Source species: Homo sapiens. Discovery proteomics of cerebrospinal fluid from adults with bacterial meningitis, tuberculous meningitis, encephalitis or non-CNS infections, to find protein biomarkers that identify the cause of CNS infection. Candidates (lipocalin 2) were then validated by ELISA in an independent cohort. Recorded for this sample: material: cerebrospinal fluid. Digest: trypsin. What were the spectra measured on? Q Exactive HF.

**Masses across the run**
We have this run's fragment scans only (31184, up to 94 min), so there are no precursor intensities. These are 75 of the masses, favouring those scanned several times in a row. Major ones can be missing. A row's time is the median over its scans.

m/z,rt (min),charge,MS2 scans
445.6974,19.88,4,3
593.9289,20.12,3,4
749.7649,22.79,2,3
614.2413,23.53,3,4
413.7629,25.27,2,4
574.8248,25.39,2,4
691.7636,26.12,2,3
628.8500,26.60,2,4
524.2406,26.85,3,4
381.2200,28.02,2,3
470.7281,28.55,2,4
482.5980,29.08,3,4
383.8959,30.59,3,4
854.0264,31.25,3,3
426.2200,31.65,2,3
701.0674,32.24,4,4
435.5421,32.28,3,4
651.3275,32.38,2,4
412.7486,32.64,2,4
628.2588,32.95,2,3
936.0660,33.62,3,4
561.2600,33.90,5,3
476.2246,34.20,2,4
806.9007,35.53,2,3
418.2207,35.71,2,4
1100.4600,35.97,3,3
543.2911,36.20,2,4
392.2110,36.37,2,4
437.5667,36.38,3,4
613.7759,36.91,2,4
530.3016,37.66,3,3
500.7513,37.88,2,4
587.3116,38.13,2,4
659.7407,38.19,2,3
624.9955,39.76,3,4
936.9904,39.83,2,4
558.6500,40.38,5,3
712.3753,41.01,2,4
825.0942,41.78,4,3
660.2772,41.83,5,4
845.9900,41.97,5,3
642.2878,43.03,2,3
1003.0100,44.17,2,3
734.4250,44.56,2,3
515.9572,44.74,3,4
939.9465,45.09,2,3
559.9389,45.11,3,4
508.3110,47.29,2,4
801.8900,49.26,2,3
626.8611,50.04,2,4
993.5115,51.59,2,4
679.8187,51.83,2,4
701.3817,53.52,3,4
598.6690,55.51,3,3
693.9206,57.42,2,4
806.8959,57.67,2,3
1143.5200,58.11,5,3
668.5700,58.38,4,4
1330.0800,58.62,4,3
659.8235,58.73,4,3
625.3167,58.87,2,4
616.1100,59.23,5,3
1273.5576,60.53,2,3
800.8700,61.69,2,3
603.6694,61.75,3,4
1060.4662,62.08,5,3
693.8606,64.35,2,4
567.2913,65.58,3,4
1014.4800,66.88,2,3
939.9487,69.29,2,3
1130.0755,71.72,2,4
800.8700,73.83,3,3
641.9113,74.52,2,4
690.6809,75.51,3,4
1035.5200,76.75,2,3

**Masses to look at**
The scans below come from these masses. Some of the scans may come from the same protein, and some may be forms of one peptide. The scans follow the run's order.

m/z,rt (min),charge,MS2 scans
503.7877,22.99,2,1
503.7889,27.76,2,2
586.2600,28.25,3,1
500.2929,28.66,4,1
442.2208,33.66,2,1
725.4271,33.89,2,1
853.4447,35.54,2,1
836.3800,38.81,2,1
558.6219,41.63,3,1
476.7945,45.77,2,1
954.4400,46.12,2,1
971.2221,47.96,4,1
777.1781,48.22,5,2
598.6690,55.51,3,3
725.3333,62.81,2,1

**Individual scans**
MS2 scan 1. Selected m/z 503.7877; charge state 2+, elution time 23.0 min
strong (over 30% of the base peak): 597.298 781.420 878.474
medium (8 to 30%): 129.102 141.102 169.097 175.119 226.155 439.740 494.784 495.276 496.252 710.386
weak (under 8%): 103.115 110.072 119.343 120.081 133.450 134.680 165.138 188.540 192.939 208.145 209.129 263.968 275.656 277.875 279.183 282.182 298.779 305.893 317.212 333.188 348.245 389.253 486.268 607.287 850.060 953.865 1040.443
Annotated peaks: [(175.12, "y(1) +R"), (333.19, "y(3) +GT"), (496.25, "y(4) +Y"), (597.30, "y(5) +T"), (710.39, "y(6) +I"), (781.42, "y(7) +A"), (878.47, "y(8) +P"), (439.74, "y(8)^2+"), (226.16, "b(2) +KP"), (208.15, "b(2)-H2O"), (209.13, "b(2)-NH3"), (279.18, "b(3)-H2O"), (494.78, "precursor-H2O^2+"), (495.28, "precursor-NH3^2+"), (141.10, "int. PA-CO"), (169.10, "int. PA"), (282.18, "int. PAI")]
First choice: KPAITYGTR, 99%
From: Beta-Ala-His dipeptidase (CNDP1, Q96KN2)

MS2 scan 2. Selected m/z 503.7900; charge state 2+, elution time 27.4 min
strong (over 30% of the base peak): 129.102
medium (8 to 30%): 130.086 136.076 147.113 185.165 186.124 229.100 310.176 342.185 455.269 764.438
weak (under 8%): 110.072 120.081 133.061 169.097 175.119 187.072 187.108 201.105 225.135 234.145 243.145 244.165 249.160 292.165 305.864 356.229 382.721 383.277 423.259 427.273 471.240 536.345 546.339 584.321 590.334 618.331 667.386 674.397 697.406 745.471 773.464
Annotated peaks: [(147.11, "y(1) +K"), (310.18, "y(2) +Y"), (423.26, "y(3) +I"), (536.35, "y(4) +I"), (667.39, "y(5) +M"), (764.44, "y(6) +P"), (382.72, "y(6)^2+"), (243.15, "b(3) +GGK"), (471.24, "b(5) +PM"), (584.32, "b(6) +I"), (697.41, "b(7) +I"), (129.10, "y(1)-H2O"), (130.09, "y(1)-NH3"), (292.17, "y(2)-H2O"), (225.14, "b(3)-H2O"), (342.19, "int. PMI"), (455.27, "int. PMII"), (618.33, "int. PMIIY"), (136.08, "imm. Y")]
First choice: GGKPMIIYK, 98%
From: Gelsolin (GSN, P06396)

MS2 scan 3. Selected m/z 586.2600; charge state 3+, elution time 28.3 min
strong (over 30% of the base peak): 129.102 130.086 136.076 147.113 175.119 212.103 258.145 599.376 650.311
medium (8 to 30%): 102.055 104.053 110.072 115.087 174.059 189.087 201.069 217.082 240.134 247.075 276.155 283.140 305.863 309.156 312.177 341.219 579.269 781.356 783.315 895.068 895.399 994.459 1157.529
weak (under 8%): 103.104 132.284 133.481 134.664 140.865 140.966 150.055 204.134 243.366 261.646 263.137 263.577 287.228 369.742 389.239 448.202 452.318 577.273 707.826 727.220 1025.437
Annotated peaks: [(175.12, "y(1) +R"), (312.18, "y(2) +H"), (650.31, "y(5) +SNH"), (781.36, "y(6) +M"), (895.40, "y(7) +N"), (448.20, "y(7)^2+"), (994.46, "y(8) +V"), (1157.53, "y(9) +Y"), (579.27, "y(9)^2+"), (247.08, "b(2) +MD"), (783.32, "b(14)-NH3^2+"), (283.14, "int. PNA"), (104.05, "imm. M"), (110.07, "imm. H"), (136.08, "imm. Y")]
First choice: MDPNAAYVNMSNHHR, 99%
From: Corticosteroid-binding globulin (SERPINA6, P08185)

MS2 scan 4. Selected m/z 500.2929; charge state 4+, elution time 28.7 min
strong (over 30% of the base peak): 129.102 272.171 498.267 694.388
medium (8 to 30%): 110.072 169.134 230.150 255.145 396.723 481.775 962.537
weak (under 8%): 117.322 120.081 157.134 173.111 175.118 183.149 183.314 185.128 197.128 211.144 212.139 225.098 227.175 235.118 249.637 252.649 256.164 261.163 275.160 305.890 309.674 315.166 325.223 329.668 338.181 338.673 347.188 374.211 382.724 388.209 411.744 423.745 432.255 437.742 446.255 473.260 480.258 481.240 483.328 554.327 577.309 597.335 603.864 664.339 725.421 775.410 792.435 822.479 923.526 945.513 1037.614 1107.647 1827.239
Annotated peaks: [(175.12, "y(1) +R"), (272.17, "y(2) +P"), (498.27, "y(4) +PE"), (249.64, "y(4)^2+"), (597.34, "y(5) +V"), (694.39, "y(6) +P"), (822.48, "y(7) +K"), (411.74, "y(7)^2+"), (923.53, "y(8) +T"), (1107.65, "y(10) +AL"), (554.33, "y(10)^2+"), (603.86, "y(11)^2+ +V"), (725.42, "y(14)^2+ +SGV"), (275.16, "b(5)^2+"), (347.19, "b(7)^2+ +SG"), (792.44, "b(8) +V"), (396.72, "b(8)^2+"), (446.26, "b(9)^2+ +V"), (962.54, "b(10) +A"), (481.78, "b(10)^2+"), (255.15, "y(2)-NH3"), (480.26, "y(4)-H2O"), (481.24, "y(4)-NH3"), (211.14, "b(2)-NH3"), (309.67, "b(6)-H2O^2+"), (338.18, "b(7)-H2O^2+"), (338.67, "b(7)-NH3^2+"), (775.41, "b(8)-NH3"), (388.21, "b(8)-NH3^2+"), (437.74, "b(9)-NH3^2+"), (945.51, "b(10)-NH3"), (473.26, "b(10)-NH3^2+"), (157.13, "int. AL-CO"), (169.13, "int. PV-CO"), (185.13, "int. AL"), (197.13, "int. PV"), (212.14, "int. TK-H2O"), (225.10, "int. HS"), (230.15, "int. TK"), (235.12, "int. PH"), (256.16, "int. GVV"), (325.22, "int. KPV"), (577.31, "int. PHSGVV"), (110.07, "imm. H")]
First choice: KVSPHSGVVALTKPVPEPR, 99%
From: Isoform C of Fibulin-1 (FBLN1, P23142-4)

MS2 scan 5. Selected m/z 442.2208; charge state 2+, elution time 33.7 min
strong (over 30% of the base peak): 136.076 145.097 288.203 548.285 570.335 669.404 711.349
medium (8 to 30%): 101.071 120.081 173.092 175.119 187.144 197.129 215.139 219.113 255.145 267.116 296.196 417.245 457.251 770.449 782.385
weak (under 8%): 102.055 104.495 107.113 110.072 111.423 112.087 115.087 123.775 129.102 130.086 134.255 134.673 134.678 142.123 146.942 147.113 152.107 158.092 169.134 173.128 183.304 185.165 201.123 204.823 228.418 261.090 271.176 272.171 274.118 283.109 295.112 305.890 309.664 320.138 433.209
Annotated peaks: [(175.12, "y(1) +R"), (288.20, "y(2) +L"), (417.25, "y(3) +E"), (548.29, "y(4) +M"), (711.35, "y(5) +Y"), (782.39, "y(6) +A"), (173.09, "b(2) +TA"), (158.09, "y(1)-NH3"), (271.18, "y(2)-NH3"), (145.10, "a(2)"), (261.09, "int. ME"), (267.12, "int. YM-CO"), (295.11, "int. YM"), (102.06, "imm. E"), (112.09, "imm. R-NH3"), (136.08, "imm. Y")]
First choice: TAYMELR, 99%
From: Immunoglobulin heavy variable 1-18 (IGHV1-18, A0A0C4DH31)

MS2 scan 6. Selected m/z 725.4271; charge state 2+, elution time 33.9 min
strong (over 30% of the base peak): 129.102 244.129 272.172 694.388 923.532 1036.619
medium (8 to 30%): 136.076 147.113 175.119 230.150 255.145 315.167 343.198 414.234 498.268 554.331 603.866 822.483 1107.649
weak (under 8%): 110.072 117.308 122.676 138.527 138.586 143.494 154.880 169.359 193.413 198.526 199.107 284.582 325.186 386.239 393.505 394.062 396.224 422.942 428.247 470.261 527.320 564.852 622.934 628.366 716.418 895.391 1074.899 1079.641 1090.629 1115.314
Against scan 4, this peptide measures about 548.30 Da lighter. Recurring here: that scan's y(2), y(4), y(6), y(7), y(8), y(10), y(10)^2+ and y(11)^2+. Shifted by that mass: that scan's b(8) to 244.13 (b(3) here), b(10) to 414.23 (b(5) here).
Annotated peaks: [(175.12, "y(1) +R"), (272.17, "y(2) +P"), (498.27, "y(4) +PE"), (694.39, "y(6) +PV"), (822.48, "y(7) +K"), (923.53, "y(8) +T"), (1036.62, "y(9) +L"), (1107.65, "y(10) +A"), (554.33, "y(10)^2+"), (603.87, "y(11)^2+ +V"), (244.13, "b(3) +SGV"), (343.20, "b(4) +V"), (414.23, "b(5) +A"), (527.32, "b(6) +L"), (628.37, "b(7) +T"), (255.15, "y(2)-NH3"), (1090.63, "y(10)-NH3"), (325.19, "b(4)-H2O"), (396.22, "b(5)-H2O"), (386.24, "a(5)"), (716.42, "precursor-H2O^2+"), (230.15, "int. TK")]
First choice: SGVVALTKPVPEPR, 99%
From: Isoform C of Fibulin-1 (FBLN1, P23142-4)

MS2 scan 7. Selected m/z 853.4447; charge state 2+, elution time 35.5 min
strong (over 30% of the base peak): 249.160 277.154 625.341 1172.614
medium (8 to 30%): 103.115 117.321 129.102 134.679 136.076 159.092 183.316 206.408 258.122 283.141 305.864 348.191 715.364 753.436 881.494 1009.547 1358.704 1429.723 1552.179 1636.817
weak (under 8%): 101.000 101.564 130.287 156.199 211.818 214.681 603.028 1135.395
Annotated peaks: [(625.34, "y(6)"), (753.44, "y(7) +K"), (881.49, "y(8) +Q"), (1009.55, "y(9) +Q"), (1172.61, "y(10) +Y"), (1358.70, "y(11) +W"), (1429.72, "y(12) +A"), (715.36, "y(12)^2+"), (277.15, "b(2) +YL"), (348.19, "b(3) +A"), (249.16, "a(2)"), (258.12, "int. AW"), (283.14, "int. PGQ"), (136.08, "imm. Y"), (159.09, "imm. W")]
First choice: YLAWYQQKPGQAPR, 99%
From: Immunoglobulin kappa variable 3-20 (IGKV3-20, P01619) (or a close relative)

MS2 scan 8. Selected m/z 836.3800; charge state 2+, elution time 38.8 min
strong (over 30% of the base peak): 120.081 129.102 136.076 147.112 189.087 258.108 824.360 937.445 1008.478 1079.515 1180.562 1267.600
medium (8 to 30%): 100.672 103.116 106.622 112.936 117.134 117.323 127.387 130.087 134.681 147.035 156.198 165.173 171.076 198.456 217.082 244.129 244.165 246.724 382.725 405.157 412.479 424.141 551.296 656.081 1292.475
Annotated peaks: [(147.11, "y(1) +K"), (824.36, "y(5)"), (937.45, "y(6) +L"), (1008.48, "y(7) +A"), (1079.52, "y(8) +A"), (1180.56, "y(9) +T"), (1267.60, "y(10) +S"), (189.09, "b(2) +ST"), (405.16, "b(4) +SE"), (129.10, "y(1)-H2O"), (130.09, "y(1)-NH3"), (171.08, "b(2)-H2O"), (258.11, "b(3)-H2O"), (217.08, "int. SE"), (244.13, "int. TAA")]
First choice: STSESTAALGC[+305.0682]LVK, 35%
From: Immunoglobulin heavy constant gamma 2 (IGHG2, P01859) (or a close relative), if the peptide is right

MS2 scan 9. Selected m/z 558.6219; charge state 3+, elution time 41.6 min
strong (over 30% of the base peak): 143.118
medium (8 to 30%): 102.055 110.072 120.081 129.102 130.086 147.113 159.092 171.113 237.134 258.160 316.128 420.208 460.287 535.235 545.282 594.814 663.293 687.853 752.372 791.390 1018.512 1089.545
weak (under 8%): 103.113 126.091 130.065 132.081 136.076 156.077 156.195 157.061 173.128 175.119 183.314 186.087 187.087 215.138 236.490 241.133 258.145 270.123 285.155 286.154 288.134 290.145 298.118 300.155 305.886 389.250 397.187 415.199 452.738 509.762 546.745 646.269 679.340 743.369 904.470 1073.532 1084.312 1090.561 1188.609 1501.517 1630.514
Annotated peaks: [(147.11, "y(1) +K"), (420.21, "y(4) +GSE"), (535.24, "y(5) +D"), (663.29, "y(6) +Q"), (791.39, "y(7) +K"), (904.47, "y(8) +I"), (452.74, "y(8)^2+"), (1018.51, "y(9) +N"), (509.76, "y(9)^2+"), (1089.55, "y(10) +A"), (545.28, "y(10)^2+"), (1188.61, "y(11) +V"), (594.81, "y(11)^2+"), (687.85, "y(12)^2+ +W"), (752.37, "y(13)^2+ +E"), (171.11, "b(2) +GL"), (300.16, "b(3) +E"), (129.10, "y(1)-H2O"), (130.09, "y(1)-NH3"), (258.15, "y(2)-H2O"), (646.27, "y(6)-NH3"), (679.34, "y(12)-NH3^2+"), (743.37, "y(13)-H2O^2+"), (143.12, "a(2)"), (186.09, "int. AN"), (258.16, "int. WV-CO"), (285.16, "int. VAN"), (286.15, "int. WV"), (288.13, "int. EW-CO"), (298.12, "int. EW-H2O"), (316.13, "int. EW"), (397.19, "int. EWV-H2O"), (415.20, "int. EWV"), (102.06, "imm. E"), (159.09, "imm. W")]
First choice: GLEWVANIKQDGSEK, 99%
From: Immunoglobulin heavy variable 3-7 (IGHV3-7, P01780)

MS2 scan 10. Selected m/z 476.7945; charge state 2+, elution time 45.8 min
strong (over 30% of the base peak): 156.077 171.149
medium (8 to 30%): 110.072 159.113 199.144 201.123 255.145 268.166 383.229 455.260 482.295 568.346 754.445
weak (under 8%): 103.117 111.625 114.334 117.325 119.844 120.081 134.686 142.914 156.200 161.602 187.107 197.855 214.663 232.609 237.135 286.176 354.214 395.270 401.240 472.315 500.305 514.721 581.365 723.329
Annotated peaks: [(156.08, "y(1) +H"), (255.15, "y(2) +V"), (354.21, "y(3) +V"), (455.26, "y(4) +T"), (568.35, "y(5) +L"), (754.45, "y(7) +SV"), (199.14, "b(2) +VV"), (286.18, "b(3) +S"), (237.14, "y(2)-H2O"), (268.17, "b(3)-H2O"), (581.37, "b(6)-H2O"), (171.15, "a(2)"), (159.11, "int. VS-CO"), (187.11, "int. VS"), (201.12, "int. TV"), (401.24, "int. SVLT"), (110.07, "imm. H")]
First choice: VVSVLTVVH, 99%
From: Immunoglobulin heavy constant gamma 2 (IGHG2, P01859)

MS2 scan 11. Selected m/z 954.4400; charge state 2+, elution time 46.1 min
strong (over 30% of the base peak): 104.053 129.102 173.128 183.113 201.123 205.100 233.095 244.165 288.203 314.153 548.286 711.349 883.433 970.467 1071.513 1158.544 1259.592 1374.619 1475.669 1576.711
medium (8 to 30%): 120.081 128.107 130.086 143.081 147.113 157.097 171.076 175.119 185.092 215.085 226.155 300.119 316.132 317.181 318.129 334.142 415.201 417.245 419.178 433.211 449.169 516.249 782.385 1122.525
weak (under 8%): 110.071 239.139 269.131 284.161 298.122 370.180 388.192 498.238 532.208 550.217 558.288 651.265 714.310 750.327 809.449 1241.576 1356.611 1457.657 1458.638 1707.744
Relative to scan 5, this peptide measures about 1024.44 Da heavier. Recurring here: scan 5's y(1), y(2), y(3), y(4), y(5) and y(6).
Annotated peaks: [(175.12, "y(1) +R"), (288.20, "y(2) +L"), (417.25, "y(3) +E"), (548.29, "y(4) +M"), (711.35, "y(5) +Y"), (782.39, "y(6) +A"), (883.43, "y(7) +T"), (970.47, "y(8) +S"), (1071.51, "y(9) +T"), (1158.54, "y(10) +S"), (1259.59, "y(11) +T"), (1374.62, "y(12) +D"), (1475.67, "y(13) +T"), (1576.71, "y(14) +T"), (1707.74, "y(15) +M"), (201.12, "b(2) +VT"), (433.21, "b(4) +MT"), (750.33, "b(7) +TDT"), (1241.58, "y(11)-H2O"), (1356.61, "y(12)-H2O"), (1457.66, "y(13)-H2O"), (1458.64, "y(13)-NH3"), (183.11, "b(2)-H2O"), (314.15, "b(3)-H2O"), (415.20, "b(4)-H2O"), (516.25, "b(5)-H2O"), (173.13, "a(2)"), (205.10, "int. TM-CO"), (215.09, "int. TM-H2O"), (233.10, "int. TM"), (300.12, "int. TTD-H2O"), (316.13, "int. TMT-H2O"), (318.13, "int. TTD"), (334.14, "int. TMT"), (419.18, "int. TTDT"), (449.17, "int. MTTD"), (104.05, "imm. M")]
First choice: VTMTTDTSTSTAYMELR, 99%
From: Immunoglobulin heavy variable 1-18 (IGHV1-18, A0A0C4DH31)

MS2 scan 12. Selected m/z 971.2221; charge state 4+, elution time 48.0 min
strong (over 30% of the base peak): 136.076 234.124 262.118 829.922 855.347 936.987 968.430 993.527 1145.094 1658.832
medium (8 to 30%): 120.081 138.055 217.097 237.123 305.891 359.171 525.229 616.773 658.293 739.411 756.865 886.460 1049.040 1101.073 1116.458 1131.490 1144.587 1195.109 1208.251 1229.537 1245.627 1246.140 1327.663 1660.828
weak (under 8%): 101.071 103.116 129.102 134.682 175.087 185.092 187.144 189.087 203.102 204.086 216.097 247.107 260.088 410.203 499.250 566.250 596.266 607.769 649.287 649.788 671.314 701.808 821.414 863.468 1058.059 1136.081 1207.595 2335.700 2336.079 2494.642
Annotated peaks: [(1658.83, "y(16)"), (829.92, "y(16)^2+"), (886.46, "y(17)^2+ +L"), (936.99, "y(18)^2+ +T"), (993.53, "y(19)^2+ +L"), (1101.07, "y(21)^2+ +SQ"), (1144.59, "y(22)^2+ +S"), (1195.11, "y(23)^2+ +T"), (1207.60, "y(35)^3+"), (262.12, "b(2) +NF"), (359.17, "b(3) +P"), (671.31, "b(6) +PSQ"), (1116.46, "b(11)"), (1229.54, "b(12) +L"), (129.10, "y(1)-H2O"), (821.41, "y(16)-NH3^2+"), (1049.04, "y(20)-NH3^2+"), (1136.08, "y(22)-NH3^2+"), (234.12, "a(2)"), (185.09, "int. PS"), (189.09, "int. TS"), (203.10, "int. TT"), (216.10, "int. SQ"), (260.09, "int. SGD"), (410.20, "int. PPSQ"), (525.23, "int. PPSQD"), (596.27, "int. PPSQDA"), (101.07, "imm. Q"), (120.08, "imm. F"), (136.08, "imm. Y"), (1145.09, "y(22)^2+ isotope")]
First choice: NFPPSQDASGDLYTTSSQLTLP[+15.9949]ATQCLAGKSVTCHVK, 20%; alternatively NFPPSQDASGDLYTTSSQLTLPATQCLAGKSVTCH[+15.9949]VK, 10%
Too few site-determining ions to place the modification firmly.
From: Immunoglobulin heavy constant alpha 1 (IGHA1, P01876), if the peptide is right

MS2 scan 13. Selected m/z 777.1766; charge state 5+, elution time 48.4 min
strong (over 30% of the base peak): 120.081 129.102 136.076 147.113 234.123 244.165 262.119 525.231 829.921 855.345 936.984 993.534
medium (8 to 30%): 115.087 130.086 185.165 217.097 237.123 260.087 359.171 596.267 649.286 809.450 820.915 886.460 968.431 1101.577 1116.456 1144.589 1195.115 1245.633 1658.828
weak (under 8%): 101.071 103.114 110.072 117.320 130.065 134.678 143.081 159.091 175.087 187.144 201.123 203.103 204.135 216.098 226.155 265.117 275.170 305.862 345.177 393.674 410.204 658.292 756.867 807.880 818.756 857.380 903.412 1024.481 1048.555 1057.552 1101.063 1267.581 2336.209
Annotated peaks: [(147.11, "y(1) +K"), (1245.63, "y(12)"), (1658.83, "y(16)"), (829.92, "y(16)^2+"), (886.46, "y(17)^2+ +L"), (936.98, "y(18)^2+ +T"), (993.53, "y(19)^2+ +L"), (1057.55, "y(20)^2+ +Q"), (1101.06, "y(21)^2+ +S"), (1144.59, "y(22)^2+ +S"), (1195.12, "y(23)^2+ +T"), (262.12, "b(2) +NF"), (359.17, "b(3) +P"), (857.38, "b(8)"), (1116.46, "b(11) +SGD"), (129.10, "y(1)-H2O"), (130.09, "y(1)-NH3"), (820.92, "y(16)-H2O^2+"), (1048.56, "y(20)-H2O^2+"), (234.12, "a(2)"), (201.12, "int. VT"), (203.10, "int. TT"), (216.10, "int. SQ"), (237.12, "int. YT-CO"), (260.09, "int. SGD"), (265.12, "int. YT"), (410.20, "int. PPSQ"), (525.23, "int. PPSQD"), (596.27, "int. PPSQDA"), (101.07, "imm. Q"), (110.07, "imm. H"), (120.08, "imm. F"), (136.08, "imm. Y")]
First choice: NFPPSQDASGDLYTTSSQLTLP[+15.9949]ATQCLAGKSVTCHVK, 25%; alternatively NFPPSQDASGDLYTTSSQLTLPATQCLAGKSVTCH[+15.9949]VK, 10%
Too few site-determining ions to place the modification firmly.
From: Immunoglobulin heavy constant alpha 1 (IGHA1, P01876), if the peptide is right

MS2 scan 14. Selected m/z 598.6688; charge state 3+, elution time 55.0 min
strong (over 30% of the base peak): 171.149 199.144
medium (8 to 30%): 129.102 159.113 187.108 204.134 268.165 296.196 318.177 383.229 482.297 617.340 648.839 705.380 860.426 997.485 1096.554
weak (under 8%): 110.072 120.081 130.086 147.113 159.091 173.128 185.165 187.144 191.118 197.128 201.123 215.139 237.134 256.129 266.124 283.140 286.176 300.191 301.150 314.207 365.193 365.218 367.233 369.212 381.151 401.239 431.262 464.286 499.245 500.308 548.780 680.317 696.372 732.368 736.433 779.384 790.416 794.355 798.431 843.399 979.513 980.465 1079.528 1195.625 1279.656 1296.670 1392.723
Relative to scan 10, this peptide measures about 841.41 Da heavier. Shared peaks include that scan's b(2) and b(3). Moved by the same mass: scan 10's y(1) to 997.49 (y(8) here), y(2) to 1096.55 (y(9) here), y(3) to 1195.63 (y(10) here), y(4) to 1296.67 (y(11) here).
Annotated peaks: [(147.11, "y(1) +K"), (204.13, "y(2) +G"), (318.18, "y(3) +N"), (431.26, "y(4) +L"), (617.34, "y(5) +W"), (732.37, "y(6) +D"), (860.43, "y(7) +Q"), (997.49, "y(8) +H"), (499.25, "y(8)^2+"), (1096.55, "y(9) +V"), (548.78, "y(9)^2+"), (1195.63, "y(10) +V"), (1296.67, "y(11) +T"), (648.84, "y(11)^2+"), (705.38, "y(12)^2+ +L"), (798.43, "y(14)^2+ +SV"), (199.14, "b(2) +VV"), (286.18, "b(3) +S"), (129.10, "y(1)-H2O"), (130.09, "y(1)-NH3"), (187.11, "y(2)-NH3"), (301.15, "y(3)-NH3"), (843.40, "y(7)-NH3"), (980.47, "y(8)-NH3"), (1079.53, "y(9)-NH3"), (1392.72, "y(12)-NH3"), (696.37, "y(12)-H2O^2+"), (268.17, "b(3)-H2O"), (367.23, "b(4)-H2O"), (171.15, "a(2)"), (173.13, "int. TV-CO"), (187.14, "int. LT-CO"), (197.13, "int. LT-H2O"), (201.12, "int. TV"), (215.14, "int. LT"), (237.13, "int. VH"), (266.12, "int. HQ"), (296.20, "int. VLT-H2O"), (300.19, "int. SVL"), (314.21, "int. VLT"), (365.19, "int. VHQ"), (381.15, "int. HQD"), (401.24, "int. SVLT"), (110.07, "imm. H"), (159.09, "imm. W")]
First choice: VVSVLTVVHQDWLNGK, 99%
From: Immunoglobulin heavy constant gamma 2 (IGHG2, P01859)

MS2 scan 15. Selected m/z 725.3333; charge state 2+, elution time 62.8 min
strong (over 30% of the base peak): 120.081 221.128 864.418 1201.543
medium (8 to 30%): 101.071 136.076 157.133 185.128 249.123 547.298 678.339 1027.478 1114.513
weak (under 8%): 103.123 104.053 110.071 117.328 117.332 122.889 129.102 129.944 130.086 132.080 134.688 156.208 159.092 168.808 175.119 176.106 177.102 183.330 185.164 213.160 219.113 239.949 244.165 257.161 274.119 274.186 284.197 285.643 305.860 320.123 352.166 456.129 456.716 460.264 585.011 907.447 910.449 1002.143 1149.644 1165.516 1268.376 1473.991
Annotated peaks: [(175.12, "y(1) +R"), (274.19, "y(2) +V"), (460.26, "y(3) +W"), (547.30, "y(4) +S"), (678.34, "y(5) +M"), (864.42, "y(6) +W"), (1027.48, "y(7) +Y"), (1114.51, "y(8) +S"), (1201.54, "y(9) +S"), (249.12, "b(2) +TF"), (257.16, "y(2)-NH3"), (221.13, "a(2)"), (274.12, "int. SW"), (104.05, "imm. M"), (120.08, "imm. F"), (136.08, "imm. Y"), (159.09, "imm. W")]
First choice: TFSSYWMSWVR, 99%
From: Immunoglobulin heavy variable 3-7 (IGHV3-7, P01780)

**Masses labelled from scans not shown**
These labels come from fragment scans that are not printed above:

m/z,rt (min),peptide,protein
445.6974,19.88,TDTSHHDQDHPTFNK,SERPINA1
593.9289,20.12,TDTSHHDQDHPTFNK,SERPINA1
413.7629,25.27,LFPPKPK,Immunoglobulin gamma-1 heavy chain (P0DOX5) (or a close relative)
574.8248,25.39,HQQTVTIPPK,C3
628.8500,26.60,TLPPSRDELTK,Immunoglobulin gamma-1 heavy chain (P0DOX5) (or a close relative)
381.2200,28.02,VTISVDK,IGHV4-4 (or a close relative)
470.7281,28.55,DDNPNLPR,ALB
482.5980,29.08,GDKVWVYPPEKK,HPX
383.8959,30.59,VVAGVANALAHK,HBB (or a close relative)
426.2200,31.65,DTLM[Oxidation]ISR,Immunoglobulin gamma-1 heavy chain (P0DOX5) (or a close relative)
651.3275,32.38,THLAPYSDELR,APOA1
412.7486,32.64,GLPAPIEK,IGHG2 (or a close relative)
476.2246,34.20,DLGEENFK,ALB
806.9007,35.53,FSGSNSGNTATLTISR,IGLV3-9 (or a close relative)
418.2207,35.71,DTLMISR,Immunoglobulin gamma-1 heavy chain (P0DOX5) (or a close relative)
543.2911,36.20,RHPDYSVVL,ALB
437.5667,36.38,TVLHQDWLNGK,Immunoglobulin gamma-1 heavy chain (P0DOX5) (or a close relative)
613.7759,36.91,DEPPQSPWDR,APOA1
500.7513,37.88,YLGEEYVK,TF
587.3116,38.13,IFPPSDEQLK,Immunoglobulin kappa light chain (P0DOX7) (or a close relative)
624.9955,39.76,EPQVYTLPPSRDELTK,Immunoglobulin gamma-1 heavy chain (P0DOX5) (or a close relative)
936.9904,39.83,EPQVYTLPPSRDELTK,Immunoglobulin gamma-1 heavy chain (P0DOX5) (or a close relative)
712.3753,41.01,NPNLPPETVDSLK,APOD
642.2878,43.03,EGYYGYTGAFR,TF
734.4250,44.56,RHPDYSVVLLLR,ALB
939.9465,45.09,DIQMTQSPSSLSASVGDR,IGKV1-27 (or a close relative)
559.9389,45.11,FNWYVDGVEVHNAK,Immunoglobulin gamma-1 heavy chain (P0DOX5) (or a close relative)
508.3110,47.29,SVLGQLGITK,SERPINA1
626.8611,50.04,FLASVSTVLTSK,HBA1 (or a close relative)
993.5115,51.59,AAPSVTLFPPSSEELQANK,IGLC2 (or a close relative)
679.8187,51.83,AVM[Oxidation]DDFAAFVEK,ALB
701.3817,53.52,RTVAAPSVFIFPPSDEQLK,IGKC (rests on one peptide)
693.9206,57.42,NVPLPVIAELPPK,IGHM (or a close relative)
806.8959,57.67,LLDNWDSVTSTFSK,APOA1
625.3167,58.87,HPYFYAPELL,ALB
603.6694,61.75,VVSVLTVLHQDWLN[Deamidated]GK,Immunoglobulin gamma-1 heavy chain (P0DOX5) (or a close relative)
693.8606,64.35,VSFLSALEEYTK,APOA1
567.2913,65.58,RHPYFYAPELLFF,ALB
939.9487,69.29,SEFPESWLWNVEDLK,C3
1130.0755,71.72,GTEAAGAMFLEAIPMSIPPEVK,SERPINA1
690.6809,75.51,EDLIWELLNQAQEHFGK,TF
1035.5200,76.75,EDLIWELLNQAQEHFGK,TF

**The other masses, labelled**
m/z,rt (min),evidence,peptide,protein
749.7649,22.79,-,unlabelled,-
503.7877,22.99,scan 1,KPAITYGTR,CNDP1
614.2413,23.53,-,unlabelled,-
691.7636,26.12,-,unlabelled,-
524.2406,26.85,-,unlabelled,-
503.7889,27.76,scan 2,GGKPMIIYK,GSN
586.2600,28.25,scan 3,MDPNAAYVNMSNHHR,SERPINA6
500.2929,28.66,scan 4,KVSPHSGVVALTKPVPEPR,FBLN1
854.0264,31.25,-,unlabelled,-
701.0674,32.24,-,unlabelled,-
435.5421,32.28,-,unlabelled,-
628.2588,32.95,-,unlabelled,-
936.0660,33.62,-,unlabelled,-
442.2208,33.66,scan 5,TAYMELR,IGHV1-18
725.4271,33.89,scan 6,SGVVALTKPVPEPR,FBLN1
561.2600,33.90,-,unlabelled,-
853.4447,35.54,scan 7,YLAWYQQKPGQAPR,IGKV3-20 (or a close relative)
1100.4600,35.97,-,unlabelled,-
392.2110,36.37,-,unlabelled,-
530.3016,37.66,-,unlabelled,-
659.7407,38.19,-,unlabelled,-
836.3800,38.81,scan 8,STSESTAALGC[+305.0682]LVK (only a guess),"IGHG2 (or a close relative), if the peptide is right"
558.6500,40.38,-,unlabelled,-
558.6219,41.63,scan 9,GLEWVANIKQDGSEK,IGHV3-7
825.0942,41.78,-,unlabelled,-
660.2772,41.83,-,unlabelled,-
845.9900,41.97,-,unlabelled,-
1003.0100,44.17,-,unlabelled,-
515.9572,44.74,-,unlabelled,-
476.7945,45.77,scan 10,VVSVLTVVH,IGHG2
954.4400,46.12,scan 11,VTMTTDTSTSTAYMELR,IGHV1-18
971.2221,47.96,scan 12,NFPPSQDASGDLYTTSSQLTLP[+15.9949]ATQCLAGKSVTCHVK (only a guess),"IGHA1, if the peptide is right"
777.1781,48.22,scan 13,NFPPSQDASGDLYTTSSQLTLP[+15.9949]ATQCLAGKSVTCHVK (only a guess),"IGHA1, if the peptide is right"
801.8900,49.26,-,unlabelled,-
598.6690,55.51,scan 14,VVSVLTVVHQDWLNGK,IGHG2
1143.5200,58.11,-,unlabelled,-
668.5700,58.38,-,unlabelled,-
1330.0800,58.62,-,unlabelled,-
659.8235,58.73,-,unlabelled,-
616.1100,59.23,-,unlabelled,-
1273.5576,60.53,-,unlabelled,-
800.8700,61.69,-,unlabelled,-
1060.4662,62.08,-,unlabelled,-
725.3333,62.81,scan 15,TFSSYWMSWVR,IGHV3-7
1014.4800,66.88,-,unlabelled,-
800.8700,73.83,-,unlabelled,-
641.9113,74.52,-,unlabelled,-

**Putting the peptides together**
- Scans 4 and 6: 2 peptides of Isoform C of Fibulin-1 (FBLN1, P23142-4). These scans cover residues 634-652 of its 683 residues.
- Scans 5 and 11: 2 peptides of Immunoglobulin heavy variable 1-18 (IGHV1-18, A0A0C4DH31). These scans cover residues 87-103 of its 117 residues.
- Scans 9 and 15: 2 peptides of Immunoglobulin heavy variable 3-7 (IGHV3-7, P01780). These scans cover residues 47-57 and 63-77 of its 117 residues.
- Scans 10 and 14: 2 peptides of Immunoglobulin heavy constant gamma 2 (IGHG2, P01859). These scans cover residues 181-196 of its 395 residues. Scan 8 may belong here too.